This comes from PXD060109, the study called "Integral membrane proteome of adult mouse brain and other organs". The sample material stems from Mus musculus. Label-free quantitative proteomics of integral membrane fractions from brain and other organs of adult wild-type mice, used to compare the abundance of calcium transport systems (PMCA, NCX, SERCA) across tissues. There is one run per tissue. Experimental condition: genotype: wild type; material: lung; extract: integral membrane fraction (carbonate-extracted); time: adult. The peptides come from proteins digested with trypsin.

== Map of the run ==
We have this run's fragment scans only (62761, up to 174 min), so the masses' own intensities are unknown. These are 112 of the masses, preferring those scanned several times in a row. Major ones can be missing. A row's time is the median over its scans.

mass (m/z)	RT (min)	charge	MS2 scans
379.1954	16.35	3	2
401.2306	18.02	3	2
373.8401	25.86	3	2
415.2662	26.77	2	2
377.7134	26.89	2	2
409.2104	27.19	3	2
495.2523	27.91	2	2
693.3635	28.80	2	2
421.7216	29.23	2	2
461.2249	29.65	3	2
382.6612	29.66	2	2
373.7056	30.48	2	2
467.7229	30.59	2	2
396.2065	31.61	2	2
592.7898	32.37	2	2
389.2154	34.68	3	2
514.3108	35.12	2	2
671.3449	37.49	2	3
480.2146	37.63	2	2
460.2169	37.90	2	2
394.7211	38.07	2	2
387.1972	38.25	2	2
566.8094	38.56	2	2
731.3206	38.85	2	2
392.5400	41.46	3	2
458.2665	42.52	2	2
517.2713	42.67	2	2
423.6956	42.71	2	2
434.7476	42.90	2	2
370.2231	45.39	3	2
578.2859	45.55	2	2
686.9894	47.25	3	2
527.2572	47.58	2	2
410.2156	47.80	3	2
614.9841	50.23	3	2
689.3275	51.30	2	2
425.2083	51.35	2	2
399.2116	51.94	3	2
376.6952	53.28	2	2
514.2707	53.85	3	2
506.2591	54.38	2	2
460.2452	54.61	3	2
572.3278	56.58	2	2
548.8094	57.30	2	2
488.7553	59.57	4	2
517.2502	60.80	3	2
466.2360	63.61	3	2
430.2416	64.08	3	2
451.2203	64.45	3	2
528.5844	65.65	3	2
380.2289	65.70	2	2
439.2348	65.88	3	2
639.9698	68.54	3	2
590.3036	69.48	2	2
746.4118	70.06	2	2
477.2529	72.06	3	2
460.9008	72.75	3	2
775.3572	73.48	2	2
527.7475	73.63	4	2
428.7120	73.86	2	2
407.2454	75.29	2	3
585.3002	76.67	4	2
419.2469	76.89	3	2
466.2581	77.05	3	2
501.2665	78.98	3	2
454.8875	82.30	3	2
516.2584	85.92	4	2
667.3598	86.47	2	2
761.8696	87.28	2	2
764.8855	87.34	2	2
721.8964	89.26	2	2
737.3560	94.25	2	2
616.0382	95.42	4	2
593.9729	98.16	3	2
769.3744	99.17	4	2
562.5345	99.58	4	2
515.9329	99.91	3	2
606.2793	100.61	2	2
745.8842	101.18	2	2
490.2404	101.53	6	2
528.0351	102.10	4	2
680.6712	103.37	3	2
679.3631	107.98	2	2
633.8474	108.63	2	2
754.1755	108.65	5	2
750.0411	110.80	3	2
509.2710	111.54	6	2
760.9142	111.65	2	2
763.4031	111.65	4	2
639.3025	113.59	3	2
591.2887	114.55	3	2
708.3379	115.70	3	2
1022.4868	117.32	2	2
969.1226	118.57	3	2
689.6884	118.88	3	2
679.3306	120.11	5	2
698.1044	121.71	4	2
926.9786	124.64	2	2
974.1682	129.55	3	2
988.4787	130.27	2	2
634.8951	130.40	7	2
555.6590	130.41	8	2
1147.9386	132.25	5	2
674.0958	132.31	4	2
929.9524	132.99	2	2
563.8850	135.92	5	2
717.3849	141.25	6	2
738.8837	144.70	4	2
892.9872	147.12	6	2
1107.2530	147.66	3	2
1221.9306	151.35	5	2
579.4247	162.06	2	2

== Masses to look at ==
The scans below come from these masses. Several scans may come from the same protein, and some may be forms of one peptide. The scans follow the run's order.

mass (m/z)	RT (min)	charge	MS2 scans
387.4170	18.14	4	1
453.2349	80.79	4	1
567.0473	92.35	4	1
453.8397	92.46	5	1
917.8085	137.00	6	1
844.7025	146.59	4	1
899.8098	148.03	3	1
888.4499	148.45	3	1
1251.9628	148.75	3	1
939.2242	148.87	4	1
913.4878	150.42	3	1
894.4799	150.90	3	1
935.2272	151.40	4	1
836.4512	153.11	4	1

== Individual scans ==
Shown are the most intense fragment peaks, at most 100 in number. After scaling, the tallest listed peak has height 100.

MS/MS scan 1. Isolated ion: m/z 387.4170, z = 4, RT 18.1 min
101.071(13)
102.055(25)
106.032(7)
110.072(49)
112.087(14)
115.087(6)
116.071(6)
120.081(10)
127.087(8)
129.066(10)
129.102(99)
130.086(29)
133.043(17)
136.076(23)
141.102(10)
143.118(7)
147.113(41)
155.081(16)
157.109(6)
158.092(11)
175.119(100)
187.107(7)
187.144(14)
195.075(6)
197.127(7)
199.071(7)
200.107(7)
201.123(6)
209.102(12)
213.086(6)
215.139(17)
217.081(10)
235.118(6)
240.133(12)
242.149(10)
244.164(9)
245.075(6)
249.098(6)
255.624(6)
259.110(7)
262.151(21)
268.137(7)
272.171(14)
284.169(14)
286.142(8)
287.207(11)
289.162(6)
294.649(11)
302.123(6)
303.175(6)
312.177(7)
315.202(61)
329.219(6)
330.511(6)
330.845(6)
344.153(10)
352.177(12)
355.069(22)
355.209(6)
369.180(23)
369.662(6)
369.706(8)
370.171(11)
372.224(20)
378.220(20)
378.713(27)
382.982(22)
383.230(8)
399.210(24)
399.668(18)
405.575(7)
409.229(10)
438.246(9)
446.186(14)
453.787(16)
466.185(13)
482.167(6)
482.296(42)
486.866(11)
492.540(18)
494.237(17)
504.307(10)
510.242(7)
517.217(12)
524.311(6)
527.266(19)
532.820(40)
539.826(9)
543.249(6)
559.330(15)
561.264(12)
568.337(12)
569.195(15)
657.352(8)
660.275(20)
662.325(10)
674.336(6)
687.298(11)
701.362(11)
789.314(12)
Fragment ions: nothing assigned
Top candidate: no peptide assigned

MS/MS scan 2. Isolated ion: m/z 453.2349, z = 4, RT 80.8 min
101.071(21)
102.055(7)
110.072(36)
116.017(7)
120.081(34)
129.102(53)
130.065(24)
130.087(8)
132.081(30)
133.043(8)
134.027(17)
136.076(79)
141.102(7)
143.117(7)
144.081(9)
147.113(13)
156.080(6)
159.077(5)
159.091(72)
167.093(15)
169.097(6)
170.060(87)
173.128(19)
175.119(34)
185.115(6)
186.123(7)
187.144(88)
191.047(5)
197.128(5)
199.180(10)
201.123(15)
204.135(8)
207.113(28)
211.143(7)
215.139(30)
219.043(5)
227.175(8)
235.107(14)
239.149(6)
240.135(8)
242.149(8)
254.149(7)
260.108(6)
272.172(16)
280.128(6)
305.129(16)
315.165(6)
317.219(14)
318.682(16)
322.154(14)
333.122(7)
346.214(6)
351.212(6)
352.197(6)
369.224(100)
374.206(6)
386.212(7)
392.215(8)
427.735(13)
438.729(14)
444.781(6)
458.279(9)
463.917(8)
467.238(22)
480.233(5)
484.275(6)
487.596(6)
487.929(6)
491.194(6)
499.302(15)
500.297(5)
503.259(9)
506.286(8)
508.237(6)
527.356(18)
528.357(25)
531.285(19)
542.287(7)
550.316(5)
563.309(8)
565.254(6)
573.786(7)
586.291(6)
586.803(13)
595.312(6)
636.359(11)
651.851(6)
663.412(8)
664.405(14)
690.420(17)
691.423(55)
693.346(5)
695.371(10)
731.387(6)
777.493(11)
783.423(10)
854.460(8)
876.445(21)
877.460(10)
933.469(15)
Fragment ions: {"y1 +R": 175.119, "y2 +P": 272.172, "y3 +P": 369.224, "y3²⁺": 185.115, "y4 +H[+57.0215]": 563.309, "y7 +PSW": 933.469, "y7²⁺": 467.238, "y8²⁺ +K": 531.285, "y9²⁺ +Q": 595.312, "y10²⁺ +L": 651.851, "y11²⁺ +S": 695.371, "y11³⁺": 463.917, "y12³⁺ +A": 487.596, "b7": 877.460, "y3-H2O": 351.212, "y3-NH3": 352.197, "y9-NH3²⁺": 586.803, "a2": 322.154, "internal PSWH[+57.0215]": 565.254, "Imm-Q": 101.071, "Imm-H": 110.072, "Imm-Y": 136.076, "Imm-W": 159.091, "y12³⁺ 13C": 487.929}
Top candidate: WYASLQKPSWH[+57.0215]PPR, 0.55; alternatively WYASLQK[+57.0215]PSWHPPR, 0.15; alternatively another sequence or form, 0.30
Same sequence; the site is what is uncertain.

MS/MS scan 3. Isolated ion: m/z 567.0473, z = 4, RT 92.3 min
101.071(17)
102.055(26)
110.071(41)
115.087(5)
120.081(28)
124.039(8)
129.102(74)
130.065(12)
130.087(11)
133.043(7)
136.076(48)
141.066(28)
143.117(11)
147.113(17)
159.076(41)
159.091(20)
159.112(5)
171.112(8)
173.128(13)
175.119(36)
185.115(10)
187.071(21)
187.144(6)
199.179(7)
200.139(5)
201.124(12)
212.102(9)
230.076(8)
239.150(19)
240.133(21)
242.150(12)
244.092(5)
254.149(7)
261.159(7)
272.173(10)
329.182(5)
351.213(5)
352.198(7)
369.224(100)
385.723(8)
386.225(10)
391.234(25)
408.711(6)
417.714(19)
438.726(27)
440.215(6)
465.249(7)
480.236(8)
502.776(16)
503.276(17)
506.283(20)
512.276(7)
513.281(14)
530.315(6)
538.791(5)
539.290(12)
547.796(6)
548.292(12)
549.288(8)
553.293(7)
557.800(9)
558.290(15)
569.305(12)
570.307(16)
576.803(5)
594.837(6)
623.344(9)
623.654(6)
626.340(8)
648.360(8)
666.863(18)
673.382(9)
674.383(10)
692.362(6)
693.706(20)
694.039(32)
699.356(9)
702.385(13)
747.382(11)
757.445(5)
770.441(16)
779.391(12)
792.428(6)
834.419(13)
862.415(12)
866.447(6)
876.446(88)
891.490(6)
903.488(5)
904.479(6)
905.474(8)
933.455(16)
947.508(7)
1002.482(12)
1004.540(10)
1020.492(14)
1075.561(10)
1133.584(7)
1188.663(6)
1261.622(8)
Fragment ions: {"y1 +R": 175.119, "y2 +P": 272.173, "y3 +P": 369.224, "y3²⁺": 185.115, "y4 +H": 506.283, "y5 +W": 692.362, "y6 +S": 779.391, "y7 +P": 876.446, "y7²⁺": 438.726, "y8 +K": 1004.540, "y8²⁺": 502.776, "y10²⁺ +LQ": 623.344, "y11²⁺ +S": 666.863, "y12²⁺ +A": 702.385, "y17³⁺": 693.706, "b2 +GE": 187.071, "b3 +G": 244.092, "b5 +LR": 513.281, "b6 +W": 699.356, "b7 +Y": 862.415, "b8 +A": 933.455, "b9 +S": 1020.492, "b10 +L": 1133.584, "b11 +Q": 1261.622, "y3-H2O": 351.213, "y3-NH3": 352.198, "y9-H2O²⁺": 557.800, "b9-H2O": 1002.482, "b10-H2O²⁺": 558.290, "a2": 159.076, "a7": 834.419, "internal GL-CO": 143.117, "internal GL": 171.112, "internal SL-CO": 173.128, "internal SL": 201.124, "internal LQ": 242.150, "internal SLQ": 329.182, "Imm-Q": 101.071, "Imm-E": 102.055, "Imm-H": 110.071, "Imm-Y": 136.076, "Imm-W": 159.091, "y8²⁺ 13C": 503.276, "y17³⁺ 13C": 694.039}
Top candidate: GEGLRWYASLQKPSWHPPR, 0.99

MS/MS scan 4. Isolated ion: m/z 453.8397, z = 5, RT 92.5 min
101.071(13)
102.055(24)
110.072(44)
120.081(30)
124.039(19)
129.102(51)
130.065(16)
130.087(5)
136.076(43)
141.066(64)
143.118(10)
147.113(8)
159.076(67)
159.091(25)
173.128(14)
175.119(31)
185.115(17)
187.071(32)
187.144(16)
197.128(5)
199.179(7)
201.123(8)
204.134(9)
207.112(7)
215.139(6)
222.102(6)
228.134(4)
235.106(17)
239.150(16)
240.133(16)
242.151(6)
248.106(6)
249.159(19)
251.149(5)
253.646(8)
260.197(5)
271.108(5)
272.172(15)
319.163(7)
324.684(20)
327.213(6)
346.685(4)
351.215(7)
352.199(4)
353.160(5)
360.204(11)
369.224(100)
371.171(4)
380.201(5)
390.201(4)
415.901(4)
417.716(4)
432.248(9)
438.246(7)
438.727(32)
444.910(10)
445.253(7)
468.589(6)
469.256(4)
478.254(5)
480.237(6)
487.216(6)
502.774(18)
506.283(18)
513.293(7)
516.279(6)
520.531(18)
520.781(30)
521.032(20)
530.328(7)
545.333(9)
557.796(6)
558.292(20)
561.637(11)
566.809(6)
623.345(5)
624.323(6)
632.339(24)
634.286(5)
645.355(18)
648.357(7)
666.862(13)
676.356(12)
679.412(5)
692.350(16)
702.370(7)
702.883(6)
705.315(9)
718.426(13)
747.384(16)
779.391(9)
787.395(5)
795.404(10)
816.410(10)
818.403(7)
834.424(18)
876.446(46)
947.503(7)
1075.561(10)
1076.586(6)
The same neutral mass as scan 3, in a different charge state and at about the same time. The peaks in common include scan 3's y3²⁺, y4, y6, y7, y7²⁺, y8²⁺, y10²⁺ and y11²⁺.
Fragment ions: {"y1 +R": 175.119, "y2 +P": 272.172, "y3 +P": 369.224, "y3²⁺": 185.115, "y4 +H": 506.283, "y4²⁺": 253.646, "y5²⁺ +W": 346.685, "y6 +S": 779.391, "y6²⁺": 390.201, "y7 +P": 876.446, "y7²⁺": 438.727, "y8²⁺ +K": 502.774, "y9²⁺ +Q": 566.809, "y10²⁺ +L": 623.345, "y10³⁺": 415.901, "y11²⁺ +S": 666.862, "y11³⁺": 444.910, "y12³⁺ +A": 468.589, "b2 +GE": 187.071, "y3-H2O": 351.215, "y3-NH3": 352.199, "y9-H2O²⁺": 557.796, "a2": 159.076, "internal SL-CO": 173.128, "internal SL": 201.123, "internal YA-CO": 207.112, "internal YA": 235.106, "internal LQ": 242.151, "internal GLR": 327.213, "internal PSW-H2O": 353.160, "internal PSW": 371.171, "internal GLRW": 513.293, "Imm-Q": 101.071, "Imm-E": 102.055, "Imm-H": 110.072, "Imm-Y": 136.076, "Imm-W": 159.091}
Top candidate: GEGLRWYASLQKPSWHPPR, 0.99

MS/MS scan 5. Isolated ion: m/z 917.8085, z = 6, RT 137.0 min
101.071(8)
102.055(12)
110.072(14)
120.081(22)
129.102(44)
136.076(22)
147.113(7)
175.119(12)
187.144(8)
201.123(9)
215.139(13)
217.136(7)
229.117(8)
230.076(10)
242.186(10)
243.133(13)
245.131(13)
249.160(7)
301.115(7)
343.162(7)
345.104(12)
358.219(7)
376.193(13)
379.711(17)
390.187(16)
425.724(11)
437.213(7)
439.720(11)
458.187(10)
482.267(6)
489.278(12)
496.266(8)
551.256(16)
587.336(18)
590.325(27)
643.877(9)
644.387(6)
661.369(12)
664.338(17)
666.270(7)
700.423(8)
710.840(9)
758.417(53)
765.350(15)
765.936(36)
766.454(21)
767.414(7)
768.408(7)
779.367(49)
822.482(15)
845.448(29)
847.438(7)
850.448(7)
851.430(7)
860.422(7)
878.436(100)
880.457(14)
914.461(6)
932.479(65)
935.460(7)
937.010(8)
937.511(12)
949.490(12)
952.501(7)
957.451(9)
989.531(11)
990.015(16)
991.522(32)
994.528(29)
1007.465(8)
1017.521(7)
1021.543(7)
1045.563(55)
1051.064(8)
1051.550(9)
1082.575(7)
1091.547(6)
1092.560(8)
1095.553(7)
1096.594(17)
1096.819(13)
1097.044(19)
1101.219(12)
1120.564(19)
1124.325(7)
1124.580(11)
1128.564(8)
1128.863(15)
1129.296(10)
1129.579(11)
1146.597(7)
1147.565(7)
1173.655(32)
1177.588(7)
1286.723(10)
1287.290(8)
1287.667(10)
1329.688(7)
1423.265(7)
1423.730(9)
Fragment ions: nothing assigned
Top candidate: unassigned

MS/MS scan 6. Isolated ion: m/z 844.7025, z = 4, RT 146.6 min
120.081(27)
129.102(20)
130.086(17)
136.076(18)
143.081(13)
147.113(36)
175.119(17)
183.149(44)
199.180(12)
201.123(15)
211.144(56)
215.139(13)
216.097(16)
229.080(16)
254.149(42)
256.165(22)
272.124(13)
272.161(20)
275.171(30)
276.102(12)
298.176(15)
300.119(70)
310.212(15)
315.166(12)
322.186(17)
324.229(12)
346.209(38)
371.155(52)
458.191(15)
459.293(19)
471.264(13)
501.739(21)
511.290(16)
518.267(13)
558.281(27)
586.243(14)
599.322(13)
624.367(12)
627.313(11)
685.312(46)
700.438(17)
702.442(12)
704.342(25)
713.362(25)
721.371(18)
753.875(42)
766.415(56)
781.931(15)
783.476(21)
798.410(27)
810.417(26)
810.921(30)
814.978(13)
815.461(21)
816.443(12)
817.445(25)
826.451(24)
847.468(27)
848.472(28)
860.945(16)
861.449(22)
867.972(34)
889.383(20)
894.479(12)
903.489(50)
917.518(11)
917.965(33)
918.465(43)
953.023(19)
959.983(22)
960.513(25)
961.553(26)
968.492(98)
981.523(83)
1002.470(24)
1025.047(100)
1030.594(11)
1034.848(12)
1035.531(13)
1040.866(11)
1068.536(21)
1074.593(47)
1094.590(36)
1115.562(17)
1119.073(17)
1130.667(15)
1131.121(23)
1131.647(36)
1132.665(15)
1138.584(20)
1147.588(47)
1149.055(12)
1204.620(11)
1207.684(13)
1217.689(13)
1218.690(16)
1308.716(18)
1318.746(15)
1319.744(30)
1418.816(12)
Fragment ions: {"y1 +R": 175.119, "y5": 511.290, "y14²⁺": 781.931, "y15²⁺ +A": 817.445, "y16²⁺ +T": 867.972, "y17²⁺ +A": 903.489, "y18²⁺ +V": 953.023, "y19²⁺ +G": 981.523, "y20²⁺ +S": 1025.047, "y21²⁺ +V": 1074.593, "y22²⁺ +L": 1131.121, "b2 +QM[+15.9949]": 276.102, "b8": 889.383, "b9 +L": 1002.470, "b10 +L": 1115.562, "y17-H2O²⁺": 894.479, "b6-H2O": 685.312, "internal ALA": 256.165, "internal SGVA": 315.166}
Top candidate: QM[+15.9949]GWALADLLLVSGVATATTLAWHRVSPPAAR, 0.90
Likely interfering peptide: GTLMELGISPIVTSGLIM[+15.9949]QLLAGAK (3+, m/z 843.81): y1 147.113, b3 272.161, y3 275.171, y4 346.209, y5 459.293, y7 700.438, y8 847.468, y12 1217.689

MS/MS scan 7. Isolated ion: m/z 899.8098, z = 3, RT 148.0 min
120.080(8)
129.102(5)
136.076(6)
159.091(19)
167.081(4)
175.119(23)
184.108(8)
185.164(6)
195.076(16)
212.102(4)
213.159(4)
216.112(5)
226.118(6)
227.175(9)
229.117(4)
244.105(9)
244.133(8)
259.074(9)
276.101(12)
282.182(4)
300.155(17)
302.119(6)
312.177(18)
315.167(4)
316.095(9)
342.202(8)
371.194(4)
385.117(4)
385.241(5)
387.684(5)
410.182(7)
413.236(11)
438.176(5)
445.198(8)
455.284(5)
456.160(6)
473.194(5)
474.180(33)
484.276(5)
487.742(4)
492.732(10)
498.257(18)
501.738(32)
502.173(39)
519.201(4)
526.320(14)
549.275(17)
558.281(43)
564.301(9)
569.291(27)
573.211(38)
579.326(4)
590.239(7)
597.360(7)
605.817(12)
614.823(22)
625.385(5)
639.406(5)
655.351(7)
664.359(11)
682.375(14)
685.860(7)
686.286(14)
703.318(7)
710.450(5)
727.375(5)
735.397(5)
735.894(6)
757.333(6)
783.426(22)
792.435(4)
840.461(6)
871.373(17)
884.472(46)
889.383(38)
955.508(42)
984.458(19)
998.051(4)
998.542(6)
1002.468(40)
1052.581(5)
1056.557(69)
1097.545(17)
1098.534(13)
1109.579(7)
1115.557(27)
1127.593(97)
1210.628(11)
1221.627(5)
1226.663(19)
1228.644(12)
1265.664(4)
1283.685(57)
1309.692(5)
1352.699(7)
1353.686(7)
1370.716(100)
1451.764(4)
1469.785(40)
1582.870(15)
Relative to scan 6, the neutral mass is about 678.37 Da lighter. Shared peaks include that scan's b2, b8, b9, b10 and y1. Moved by the same mass, divided by the ion's charge: scan 6's y17²⁺ to 564.301 (y10²⁺ here), y20²⁺ to 685.860 (y13²⁺ here), y21²⁺ to 735.397 (y14²⁺ here).
Fragment ions: {"y1 +R": 175.119, "y2 +H": 312.177, "y3 +W": 498.257, "y4 +A": 569.291, "y5 +L": 682.375, "y6 +T": 783.426, "y7 +T": 884.472, "y8 +A": 955.508, "y9 +T": 1056.557, "y10 +A": 1127.593, "y10²⁺": 564.301, "y11 +V": 1226.663, "y12 +G": 1283.685, "y13 +S": 1370.716, "y13²⁺": 685.860, "y14 +V": 1469.785, "y14²⁺": 735.397, "y15 +L": 1582.870, "y19²⁺": 998.051, "b2 +QM[+15.9949]": 276.101, "b4 +GW": 519.201, "b5 +A": 590.239, "b6 +L": 703.318, "b8 +AD": 889.383, "b9 +L": 1002.468, "b10 +L": 1115.557, "b11 +L": 1228.644, "y10-H2O": 1109.579, "y12-H2O": 1265.664, "y13-H2O": 1352.699, "y13-NH3": 1353.686, "y14-H2O": 1451.764, "b2-CH4SO": 212.102, "b2-NH3": 259.074, "b3-NH3": 316.095, "b4-NH3": 502.173, "b5-NH3": 573.211, "b7-NH3": 757.333, "b8-H2O": 871.373, "b9-H2O": 984.458, "b10-H2O": 1097.545, "b10-NH3": 1098.534, "b11-H2O": 1210.628, "b12-H2O": 1309.692, "internal LV-CO": 185.164, "internal LV": 213.159, "internal LL": 227.175, "internal DL": 229.117, "internal LAD": 300.155, "internal SGVA": 315.167, "internal DLL": 342.202, "internal ALAD": 371.194, "internal LADL": 413.236, "internal DLLL": 455.284, "Imm-W": 159.091, "y14²⁺ 13C": 735.894}
Top candidate: QM[+15.9949]GWALADLLLVSGVATATTLAWHR, 0.99

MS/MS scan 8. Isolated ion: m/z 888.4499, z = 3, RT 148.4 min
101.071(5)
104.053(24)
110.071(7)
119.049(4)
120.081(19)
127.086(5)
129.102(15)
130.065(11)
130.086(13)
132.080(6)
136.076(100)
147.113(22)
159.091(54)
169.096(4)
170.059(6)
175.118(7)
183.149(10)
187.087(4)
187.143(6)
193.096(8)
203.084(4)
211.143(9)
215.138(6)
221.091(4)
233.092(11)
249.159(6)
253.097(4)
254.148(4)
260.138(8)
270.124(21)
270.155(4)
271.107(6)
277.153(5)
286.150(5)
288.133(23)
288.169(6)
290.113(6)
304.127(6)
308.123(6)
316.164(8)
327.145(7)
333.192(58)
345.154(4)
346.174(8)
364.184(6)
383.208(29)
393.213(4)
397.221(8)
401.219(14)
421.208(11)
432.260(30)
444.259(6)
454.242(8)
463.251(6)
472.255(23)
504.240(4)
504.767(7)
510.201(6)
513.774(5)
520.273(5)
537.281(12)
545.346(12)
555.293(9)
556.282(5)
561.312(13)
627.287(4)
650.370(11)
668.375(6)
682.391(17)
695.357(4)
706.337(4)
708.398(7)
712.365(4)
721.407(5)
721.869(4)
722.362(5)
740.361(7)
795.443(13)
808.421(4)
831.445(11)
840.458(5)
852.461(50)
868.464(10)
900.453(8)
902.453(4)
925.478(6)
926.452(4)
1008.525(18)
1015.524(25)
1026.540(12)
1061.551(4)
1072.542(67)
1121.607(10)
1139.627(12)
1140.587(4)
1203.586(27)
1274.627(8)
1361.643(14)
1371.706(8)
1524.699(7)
Fragment ions: {"y1 +K": 147.113, "y2 +W": 333.192, "y3 +V": 432.260, "y4 +I": 545.346, "y5 +Y": 708.398, "y6 +S": 795.443, "y7 +G": 852.461, "y8 +Y": 1015.524, "y9 +G": 1072.542, "y10 +M": 1203.586, "y11 +A": 1274.627, "y12 +S": 1361.643, "y13 +Y": 1524.699, "b2 +WT": 288.133, "b3 +L": 401.219, "b4 +A": 472.255, "b6 +PI": 682.391, "b7 +W": 868.464, "b8 +G": 925.478, "b9 +T": 1026.540, "b10 +L": 1139.627, "y1-H2O": 129.102, "y1-NH3": 130.086, "y2-NH3": 316.164, "b2-H2O": 270.124, "b3-H2O": 383.208, "b4-H2O": 454.242, "b9-H2O": 1008.525, "b10-H2O": 1121.607, "b12-H2O": 1371.706, "a2": 260.138, "a4": 444.259, "internal AP": 169.096, "internal PI-CO": 183.149, "internal TL-CO": 187.143, "internal GY-CO": 193.096, "internal AM": 203.084, "internal PI": 211.143, "internal TL": 215.138, "internal GY": 221.091, "internal LY-CO": 249.159, "internal LY": 277.153, "internal YGS-H2O": 290.113, "internal YGS": 308.123, "internal WGT-H2O": 327.145, "internal WGT": 345.154, "internal LYS-H2O": 346.174, "internal LYS": 364.184, "internal PIW": 397.221, "internal GSYI": 421.208, "internal SYIV": 463.251, "internal PIWGT": 555.293, "internal PIWGTL": 668.375, "Imm-M": 104.053, "Imm-Y": 136.076, "Imm-W": 159.091}
Top candidate: WTLAPIWGTLYSAMGYGSYIVWK, 0.99

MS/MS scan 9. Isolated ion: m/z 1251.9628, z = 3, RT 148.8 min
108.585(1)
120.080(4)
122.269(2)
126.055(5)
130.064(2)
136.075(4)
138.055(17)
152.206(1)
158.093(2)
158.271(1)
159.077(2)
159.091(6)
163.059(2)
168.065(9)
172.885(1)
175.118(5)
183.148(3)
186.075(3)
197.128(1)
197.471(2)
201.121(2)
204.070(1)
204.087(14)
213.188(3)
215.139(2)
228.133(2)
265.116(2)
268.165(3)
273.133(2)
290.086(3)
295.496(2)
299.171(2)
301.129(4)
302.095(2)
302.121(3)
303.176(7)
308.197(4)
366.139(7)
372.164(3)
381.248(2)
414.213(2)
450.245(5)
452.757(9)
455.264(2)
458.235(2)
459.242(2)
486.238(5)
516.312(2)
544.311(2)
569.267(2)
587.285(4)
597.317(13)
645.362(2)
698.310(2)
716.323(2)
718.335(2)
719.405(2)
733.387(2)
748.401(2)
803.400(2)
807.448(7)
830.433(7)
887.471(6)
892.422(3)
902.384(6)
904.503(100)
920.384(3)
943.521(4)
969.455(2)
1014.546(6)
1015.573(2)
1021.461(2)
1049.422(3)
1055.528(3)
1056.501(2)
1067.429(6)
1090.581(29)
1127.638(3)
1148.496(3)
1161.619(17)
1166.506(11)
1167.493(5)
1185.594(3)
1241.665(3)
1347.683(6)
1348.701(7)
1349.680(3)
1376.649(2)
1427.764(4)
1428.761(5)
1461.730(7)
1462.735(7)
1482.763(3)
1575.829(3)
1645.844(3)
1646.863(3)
Fragment ions: {"y1 +R": 175.118, "y3 +GA": 303.176, "y4 +F": 450.245, "y5 +F": 597.317, "y7 +PI": 807.448, "y8 +P": 904.503, "y8²⁺": 452.757, "y9 +W": 1090.581, "y10 +A": 1161.619, "y11 +W": 1347.683, "y12 +N": 1461.730, "y14 +AL": 1645.844, "b9": 920.384, "b10 +M[+15.9949]": 1067.429, "b11 +V": 1166.506, "b13 +PL": 1376.649, "y1-NH3": 158.093, "y8-NH3": 887.471, "y18-NH3²⁺": 1014.546, "b5-H2O": 486.238, "b6-H2O": 587.285, "b7-H2O": 716.323, "b9-H2O": 902.384, "b10-H2O": 1049.422, "b11-H2O": 1148.496, "a2": 215.139, "internal TG": 159.077, "internal VP": 197.128, "internal LN": 228.133, "internal YT": 265.116, "internal PLG": 268.165, "internal NW-CO": 273.133, "internal GQL": 299.171, "internal NW": 301.129, "internal PPI": 308.197, "internal NWA": 372.164, "internal PLGL": 381.248, "internal LNW": 414.213, "internal PPIF": 455.264, "internal PLGLY": 544.311, "internal PLGLYT": 645.362, "Imm-F": 120.080, "Imm-Y": 136.075, "Imm-W": 159.091, "y12 13C": 1462.735}
Top candidate: ELGGFTEDAM[+15.9949]VPLGLYTGQLALNWAWPPIFFGAR, 0.90

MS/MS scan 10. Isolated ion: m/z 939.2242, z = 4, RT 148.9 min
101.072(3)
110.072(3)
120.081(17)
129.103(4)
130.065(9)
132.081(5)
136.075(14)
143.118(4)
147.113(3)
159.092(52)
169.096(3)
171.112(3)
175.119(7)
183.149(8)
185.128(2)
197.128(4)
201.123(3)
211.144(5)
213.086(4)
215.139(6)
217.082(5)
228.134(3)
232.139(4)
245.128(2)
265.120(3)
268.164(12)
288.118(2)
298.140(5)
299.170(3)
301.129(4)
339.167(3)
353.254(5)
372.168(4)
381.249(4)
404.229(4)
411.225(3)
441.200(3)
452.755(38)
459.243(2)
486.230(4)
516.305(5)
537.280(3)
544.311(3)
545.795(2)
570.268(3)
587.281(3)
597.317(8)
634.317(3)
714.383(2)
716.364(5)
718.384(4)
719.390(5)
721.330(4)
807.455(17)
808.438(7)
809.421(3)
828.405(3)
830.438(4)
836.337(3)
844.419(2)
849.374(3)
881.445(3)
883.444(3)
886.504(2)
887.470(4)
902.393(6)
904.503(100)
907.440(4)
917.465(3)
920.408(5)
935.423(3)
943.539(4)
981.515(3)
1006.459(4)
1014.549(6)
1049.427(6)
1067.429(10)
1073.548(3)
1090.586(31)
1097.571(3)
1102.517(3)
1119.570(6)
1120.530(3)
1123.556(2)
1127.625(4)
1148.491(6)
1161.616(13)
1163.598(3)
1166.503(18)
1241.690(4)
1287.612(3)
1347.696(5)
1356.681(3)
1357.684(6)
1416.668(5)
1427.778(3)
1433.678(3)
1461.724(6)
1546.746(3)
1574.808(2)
The same neutral mass as scan 9, at another charge and at about the same time. Recurring here: that scan's y5, y7, y8, y8²⁺, y9, y10, y11 and y12.
Fragment ions: {"y1 +R": 175.119, "y5": 597.317, "y7 +PI": 807.455, "y7²⁺": 404.229, "y8 +P": 904.503, "y8²⁺": 452.755, "y9 +W": 1090.586, "y9²⁺": 545.795, "y10 +A": 1161.616, "y11 +W": 1347.696, "y12 +N": 1461.724, "y13 +L": 1574.808, "b8": 849.374, "b9 +A": 920.408, "b10 +M[+15.9949]": 1067.429, "b11 +V": 1166.503, "b14 +PLG": 1433.678, "b15 +L": 1546.746, "y8-NH3": 887.470, "y9-NH3": 1073.548, "y9-NH3²⁺": 537.280, "b4-H2O": 339.167, "b5-H2O": 486.230, "b6-H2O": 587.281, "b9-H2O": 902.393, "b10-H2O": 1049.427, "b11-H2O": 1148.491, "a2": 215.139, "internal LG-CO": 143.118, "internal LG": 171.112, "internal PL-CO": 183.149, "internal LA": 185.128, "internal VP": 197.128, "internal PL": 211.144, "internal LN": 228.134, "internal YT": 265.120, "internal PLG": 268.164, "internal GQL": 299.170, "internal NW": 301.129, "internal NWA": 372.168, "internal PLGL": 381.249, "internal PLGLY": 544.311, "Imm-Q": 101.072, "Imm-F": 120.081, "Imm-Y": 136.075, "Imm-W": 159.092}
Top candidate: ELGGFTEDAM[+15.9949]VPLGLYTGQLALNWAWPPIFFGAR, 0.90

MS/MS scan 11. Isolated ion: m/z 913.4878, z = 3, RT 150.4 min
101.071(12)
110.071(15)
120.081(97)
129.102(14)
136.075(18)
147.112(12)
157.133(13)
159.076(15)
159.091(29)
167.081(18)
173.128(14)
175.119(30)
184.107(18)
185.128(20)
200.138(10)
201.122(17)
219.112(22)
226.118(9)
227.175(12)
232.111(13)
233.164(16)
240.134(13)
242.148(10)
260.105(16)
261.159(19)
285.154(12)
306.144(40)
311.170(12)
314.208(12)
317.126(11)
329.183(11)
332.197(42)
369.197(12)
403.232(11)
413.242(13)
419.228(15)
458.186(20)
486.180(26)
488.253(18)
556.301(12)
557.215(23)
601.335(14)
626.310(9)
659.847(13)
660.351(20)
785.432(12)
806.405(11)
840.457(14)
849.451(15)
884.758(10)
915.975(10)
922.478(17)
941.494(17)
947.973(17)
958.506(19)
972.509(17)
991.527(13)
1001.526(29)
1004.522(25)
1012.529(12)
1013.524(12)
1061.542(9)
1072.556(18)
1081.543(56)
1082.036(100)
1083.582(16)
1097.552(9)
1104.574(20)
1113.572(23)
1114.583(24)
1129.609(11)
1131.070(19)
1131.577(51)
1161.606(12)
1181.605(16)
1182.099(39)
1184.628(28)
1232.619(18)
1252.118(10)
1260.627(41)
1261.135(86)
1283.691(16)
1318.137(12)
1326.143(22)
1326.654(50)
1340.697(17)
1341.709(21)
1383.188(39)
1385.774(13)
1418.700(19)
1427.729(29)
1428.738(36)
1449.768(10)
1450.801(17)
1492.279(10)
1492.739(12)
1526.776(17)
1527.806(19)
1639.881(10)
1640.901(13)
Fragment ions: {"y1 +R": 175.119, "y2 +H[+57.0215]": 369.197, "y4 +AW": 626.310, "y7 +TTL": 941.494, "y8 +A": 1012.529, "y9 +T": 1113.572, "y10 +A": 1184.628, "y11 +V": 1283.691, "y12 +G": 1340.697, "y13 +S": 1427.729, "y14 +V": 1526.776, "y15 +L": 1639.881, "b2 +QM": 260.105, "b3 +G": 317.126, "b4-NH3": 486.180, "b5-NH3": 557.215, "b10-H2O": 1081.543, "a1": 101.071, "a2": 232.111, "internal GVAT": 329.183, "Imm-H": 110.071, "Imm-W": 159.091, "y8 13C": 1013.524, "y9 13C": 1114.583, "y12 13C": 1341.709, "y13 13C": 1428.738}
Top candidate: QMGWALADLLLVSGVATATTLAWH[+57.0215]R, 0.90

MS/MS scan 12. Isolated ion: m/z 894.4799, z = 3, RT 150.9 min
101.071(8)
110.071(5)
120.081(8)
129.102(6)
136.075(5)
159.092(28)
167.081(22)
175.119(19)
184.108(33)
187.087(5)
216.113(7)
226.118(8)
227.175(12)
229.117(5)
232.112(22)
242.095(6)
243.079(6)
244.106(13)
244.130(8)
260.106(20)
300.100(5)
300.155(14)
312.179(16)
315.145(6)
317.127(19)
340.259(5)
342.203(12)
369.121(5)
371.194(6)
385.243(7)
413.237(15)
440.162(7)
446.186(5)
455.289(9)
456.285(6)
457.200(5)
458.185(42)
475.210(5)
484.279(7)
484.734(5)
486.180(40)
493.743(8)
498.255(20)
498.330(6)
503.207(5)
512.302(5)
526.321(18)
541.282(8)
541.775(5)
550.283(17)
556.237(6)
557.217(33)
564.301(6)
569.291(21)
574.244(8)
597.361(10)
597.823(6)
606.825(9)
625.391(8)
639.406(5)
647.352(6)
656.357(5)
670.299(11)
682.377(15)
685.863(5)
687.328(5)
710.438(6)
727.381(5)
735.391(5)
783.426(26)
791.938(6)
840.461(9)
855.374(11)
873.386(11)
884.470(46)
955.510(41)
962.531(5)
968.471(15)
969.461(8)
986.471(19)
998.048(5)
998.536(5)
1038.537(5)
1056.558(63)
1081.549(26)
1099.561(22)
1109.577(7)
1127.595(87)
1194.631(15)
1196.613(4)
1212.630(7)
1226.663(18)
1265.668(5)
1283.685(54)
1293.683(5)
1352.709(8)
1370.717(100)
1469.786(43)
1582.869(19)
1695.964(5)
Relative to scan 11, the neutral mass is about 57.02 Da lighter. Shared peaks include that scan's b2, b3 and y1. Moved by the same mass: scan 11's y2 to 312.179, y4 to 569.291, y7 to 884.470, y8 to 955.510, y9 to 1056.558.
Fragment ions: {"y1 +R": 175.119, "y2 +H": 312.179, "y3 +W": 498.255, "y4 +A": 569.291, "y5 +L": 682.377, "y6 +T": 783.426, "y7 +T": 884.470, "y8 +A": 955.510, "y9 +T": 1056.558, "y10 +A": 1127.595, "y10²⁺": 564.301, "y11 +V": 1226.663, "y12 +G": 1283.685, "y13 +S": 1370.717, "y13²⁺": 685.863, "y14 +V": 1469.786, "y14²⁺": 735.391, "y15 +L": 1582.869, "y15²⁺": 791.938, "y16 +L": 1695.964, "y18²⁺ +DL": 962.531, "y19²⁺ +A": 998.048, "b2 +QM": 260.106, "b3 +G": 317.127, "b4 +W": 503.207, "b5 +A": 574.244, "b6 +L": 687.328, "b8 +AD": 873.386, "b9 +L": 986.471, "b10 +L": 1099.561, "y10-H2O": 1109.577, "y12-H2O": 1265.668, "y13-H2O": 1352.709, "b2-H2O": 242.095, "b2-NH3": 243.079, "b3-NH3": 300.100, "b4-NH3": 486.180, "b5-H2O": 556.237, "b5-NH3": 557.217, "b6-NH3": 670.299, "b8-H2O": 855.374, "b9-H2O": 968.471, "b10-H2O": 1081.549, "b11-H2O": 1194.631, "a1": 101.071, "a2": 232.112, "a4": 475.210, "internal GW-CO": 216.113, "internal VSG-H2O": 226.118, "internal LL": 227.175, "internal DL": 229.117, "internal GW": 244.106, "internal VSG": 244.130, "internal LAD": 300.155, "internal GWA": 315.145, "internal LLL": 340.259, "internal DLL": 342.203, "internal ALAD": 371.194, "internal LADL": 413.237, "internal MGWA": 446.186, "internal DLLL": 455.289, "Imm-H": 110.071, "Imm-W": 159.092}
Top candidate: QMGWALADLLLVSGVATATTLAWHR, 0.99

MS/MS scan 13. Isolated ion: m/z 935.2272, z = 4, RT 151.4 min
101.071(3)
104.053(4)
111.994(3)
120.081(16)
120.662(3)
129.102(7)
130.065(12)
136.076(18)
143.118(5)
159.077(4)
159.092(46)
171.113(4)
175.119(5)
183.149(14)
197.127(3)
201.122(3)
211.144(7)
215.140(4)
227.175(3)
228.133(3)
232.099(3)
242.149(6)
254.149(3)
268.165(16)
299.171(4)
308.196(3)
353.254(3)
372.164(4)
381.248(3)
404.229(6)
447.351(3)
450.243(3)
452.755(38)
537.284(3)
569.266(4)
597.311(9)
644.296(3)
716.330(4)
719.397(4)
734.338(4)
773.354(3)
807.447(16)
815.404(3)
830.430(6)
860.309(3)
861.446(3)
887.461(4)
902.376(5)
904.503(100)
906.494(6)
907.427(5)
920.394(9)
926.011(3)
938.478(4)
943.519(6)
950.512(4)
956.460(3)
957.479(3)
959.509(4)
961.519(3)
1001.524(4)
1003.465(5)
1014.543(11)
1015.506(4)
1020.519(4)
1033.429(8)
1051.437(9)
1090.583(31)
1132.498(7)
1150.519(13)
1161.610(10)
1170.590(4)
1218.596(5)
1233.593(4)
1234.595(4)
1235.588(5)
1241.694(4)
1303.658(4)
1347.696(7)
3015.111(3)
Compared with scan 9, this peptide measures about 15.99 Da lighter. Shared peaks include scan 9's y4, y5, y7, y8, y8²⁺, y9, y10 and y11. Moved by the same mass: scan 9's b10 to 1051.437, b11 to 1150.519.
Fragment ions: {"y1 +R": 175.119, "y4 +FGA": 450.243, "y5 +F": 597.311, "y7 +PI": 807.447, "y7²⁺": 404.229, "y8 +P": 904.503, "y8²⁺": 452.755, "y9 +W": 1090.583, "y10 +A": 1161.610, "y11 +W": 1347.696, "b7": 734.338, "b9 +DA": 920.394, "b10 +M": 1051.437, "b11 +V": 1150.519, "y9-NH3²⁺": 537.284, "y18-NH3²⁺": 1014.543, "b7-H2O": 716.330, "b9-H2O": 902.376, "b10-H2O": 1033.429, "b11-H2O": 1132.498, "a2": 215.140, "internal LG-CO": 143.118, "internal TG": 159.077, "internal LG": 171.113, "internal PL-CO": 183.149, "internal VP": 197.127, "internal PL": 211.144, "internal LN": 228.133, "internal QL": 242.149, "internal PLG": 268.165, "internal GQL": 299.171, "internal PPI": 308.196, "internal NWA": 372.164, "internal PLGL": 381.248, "Imm-Q": 101.071, "Imm-M": 104.053, "Imm-F": 120.081, "Imm-Y": 136.076, "Imm-W": 159.092}
Top candidate: ELGGFTEDAMVPLGLYTGQLALNWAWPPIFFGAR, 0.90

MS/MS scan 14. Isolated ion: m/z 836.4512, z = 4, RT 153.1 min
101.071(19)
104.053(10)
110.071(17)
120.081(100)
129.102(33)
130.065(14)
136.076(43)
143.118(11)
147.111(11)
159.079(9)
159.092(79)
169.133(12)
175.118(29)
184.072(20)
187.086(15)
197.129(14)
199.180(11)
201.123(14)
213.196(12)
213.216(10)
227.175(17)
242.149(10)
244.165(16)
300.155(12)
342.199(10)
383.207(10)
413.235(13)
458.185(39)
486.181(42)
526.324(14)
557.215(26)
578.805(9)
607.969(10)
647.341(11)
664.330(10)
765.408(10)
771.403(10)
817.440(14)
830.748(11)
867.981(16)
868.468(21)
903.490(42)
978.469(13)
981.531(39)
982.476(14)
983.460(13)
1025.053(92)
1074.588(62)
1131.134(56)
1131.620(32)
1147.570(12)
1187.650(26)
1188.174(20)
Relative to scan 6, the neutral mass is about 33.01 Da lighter. Shared peaks include scan 6's y1, y15²⁺, y16²⁺, y17²⁺, y19²⁺, y20²⁺, y21²⁺ and y22²⁺.
Fragment ions: {"y1 +R": 175.118, "y15²⁺": 817.440, "y16²⁺ +T": 867.981, "y17²⁺ +A": 903.490, "y19²⁺ +GV": 981.531, "y20²⁺ +S": 1025.053, "y21²⁺ +V": 1074.588, "y22²⁺ +L": 1131.134, "y23²⁺ +L": 1187.650, "b4": 486.181, "b5 +A": 557.215, "a4": 458.185, "internal LL-CO": 199.180, "internal LL": 227.175, "internal LAD": 300.155, "internal DLL": 342.199, "internal LADL": 413.235, "Imm-Q": 101.071, "Imm-M": 104.053, "Imm-H": 110.071, "Imm-W": 159.092}
Top candidate: [-17.0265]-QMGWALADLLLVSGVATATTLAWHRVSPPAAR, 0.90

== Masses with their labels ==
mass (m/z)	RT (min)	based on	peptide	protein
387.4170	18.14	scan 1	not assigned	-
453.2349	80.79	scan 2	WYASLQKPSWH[+57.0215]PPR (uncertain)	Tspo, if the peptide is right
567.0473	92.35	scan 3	GEGLRWYASLQKPSWHPPR	Tspo
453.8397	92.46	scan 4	GEGLRWYASLQKPSWHPPR	Tspo
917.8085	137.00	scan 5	not assigned	-
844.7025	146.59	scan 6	QM[+15.9949]GWALADLLLVSGVATATTLAWHRVSPPAAR	Tspo
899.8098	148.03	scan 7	QM[+15.9949]GWALADLLLVSGVATATTLAWHR	Tspo
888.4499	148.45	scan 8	WTLAPIWGTLYSAMGYGSYIVWK	Tspo
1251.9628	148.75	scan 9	ELGGFTEDAM[+15.9949]VPLGLYTGQLALNWAWPPIFFGAR	Tspo
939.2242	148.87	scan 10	ELGGFTEDAM[+15.9949]VPLGLYTGQLALNWAWPPIFFGAR	Tspo
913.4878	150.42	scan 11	QMGWALADLLLVSGVATATTLAWH[+57.0215]R	Tspo
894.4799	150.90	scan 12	QMGWALADLLLVSGVATATTLAWHR	Tspo
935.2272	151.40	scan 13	ELGGFTEDAMVPLGLYTGQLALNWAWPPIFFGAR	Tspo
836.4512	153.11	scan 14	[-17.0265]-QMGWALADLLLVSGVATATTLAWHRVSPPAAR	Tspo

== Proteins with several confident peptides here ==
- Scans 3, 4, 6, 7, 8, 9, 10, 11, 12, 13 and 14: 5 peptides of Translocator protein (Tspo, P50637). These scans cover residues 28-135 of its 169 residues. Scan 2 may belong here too.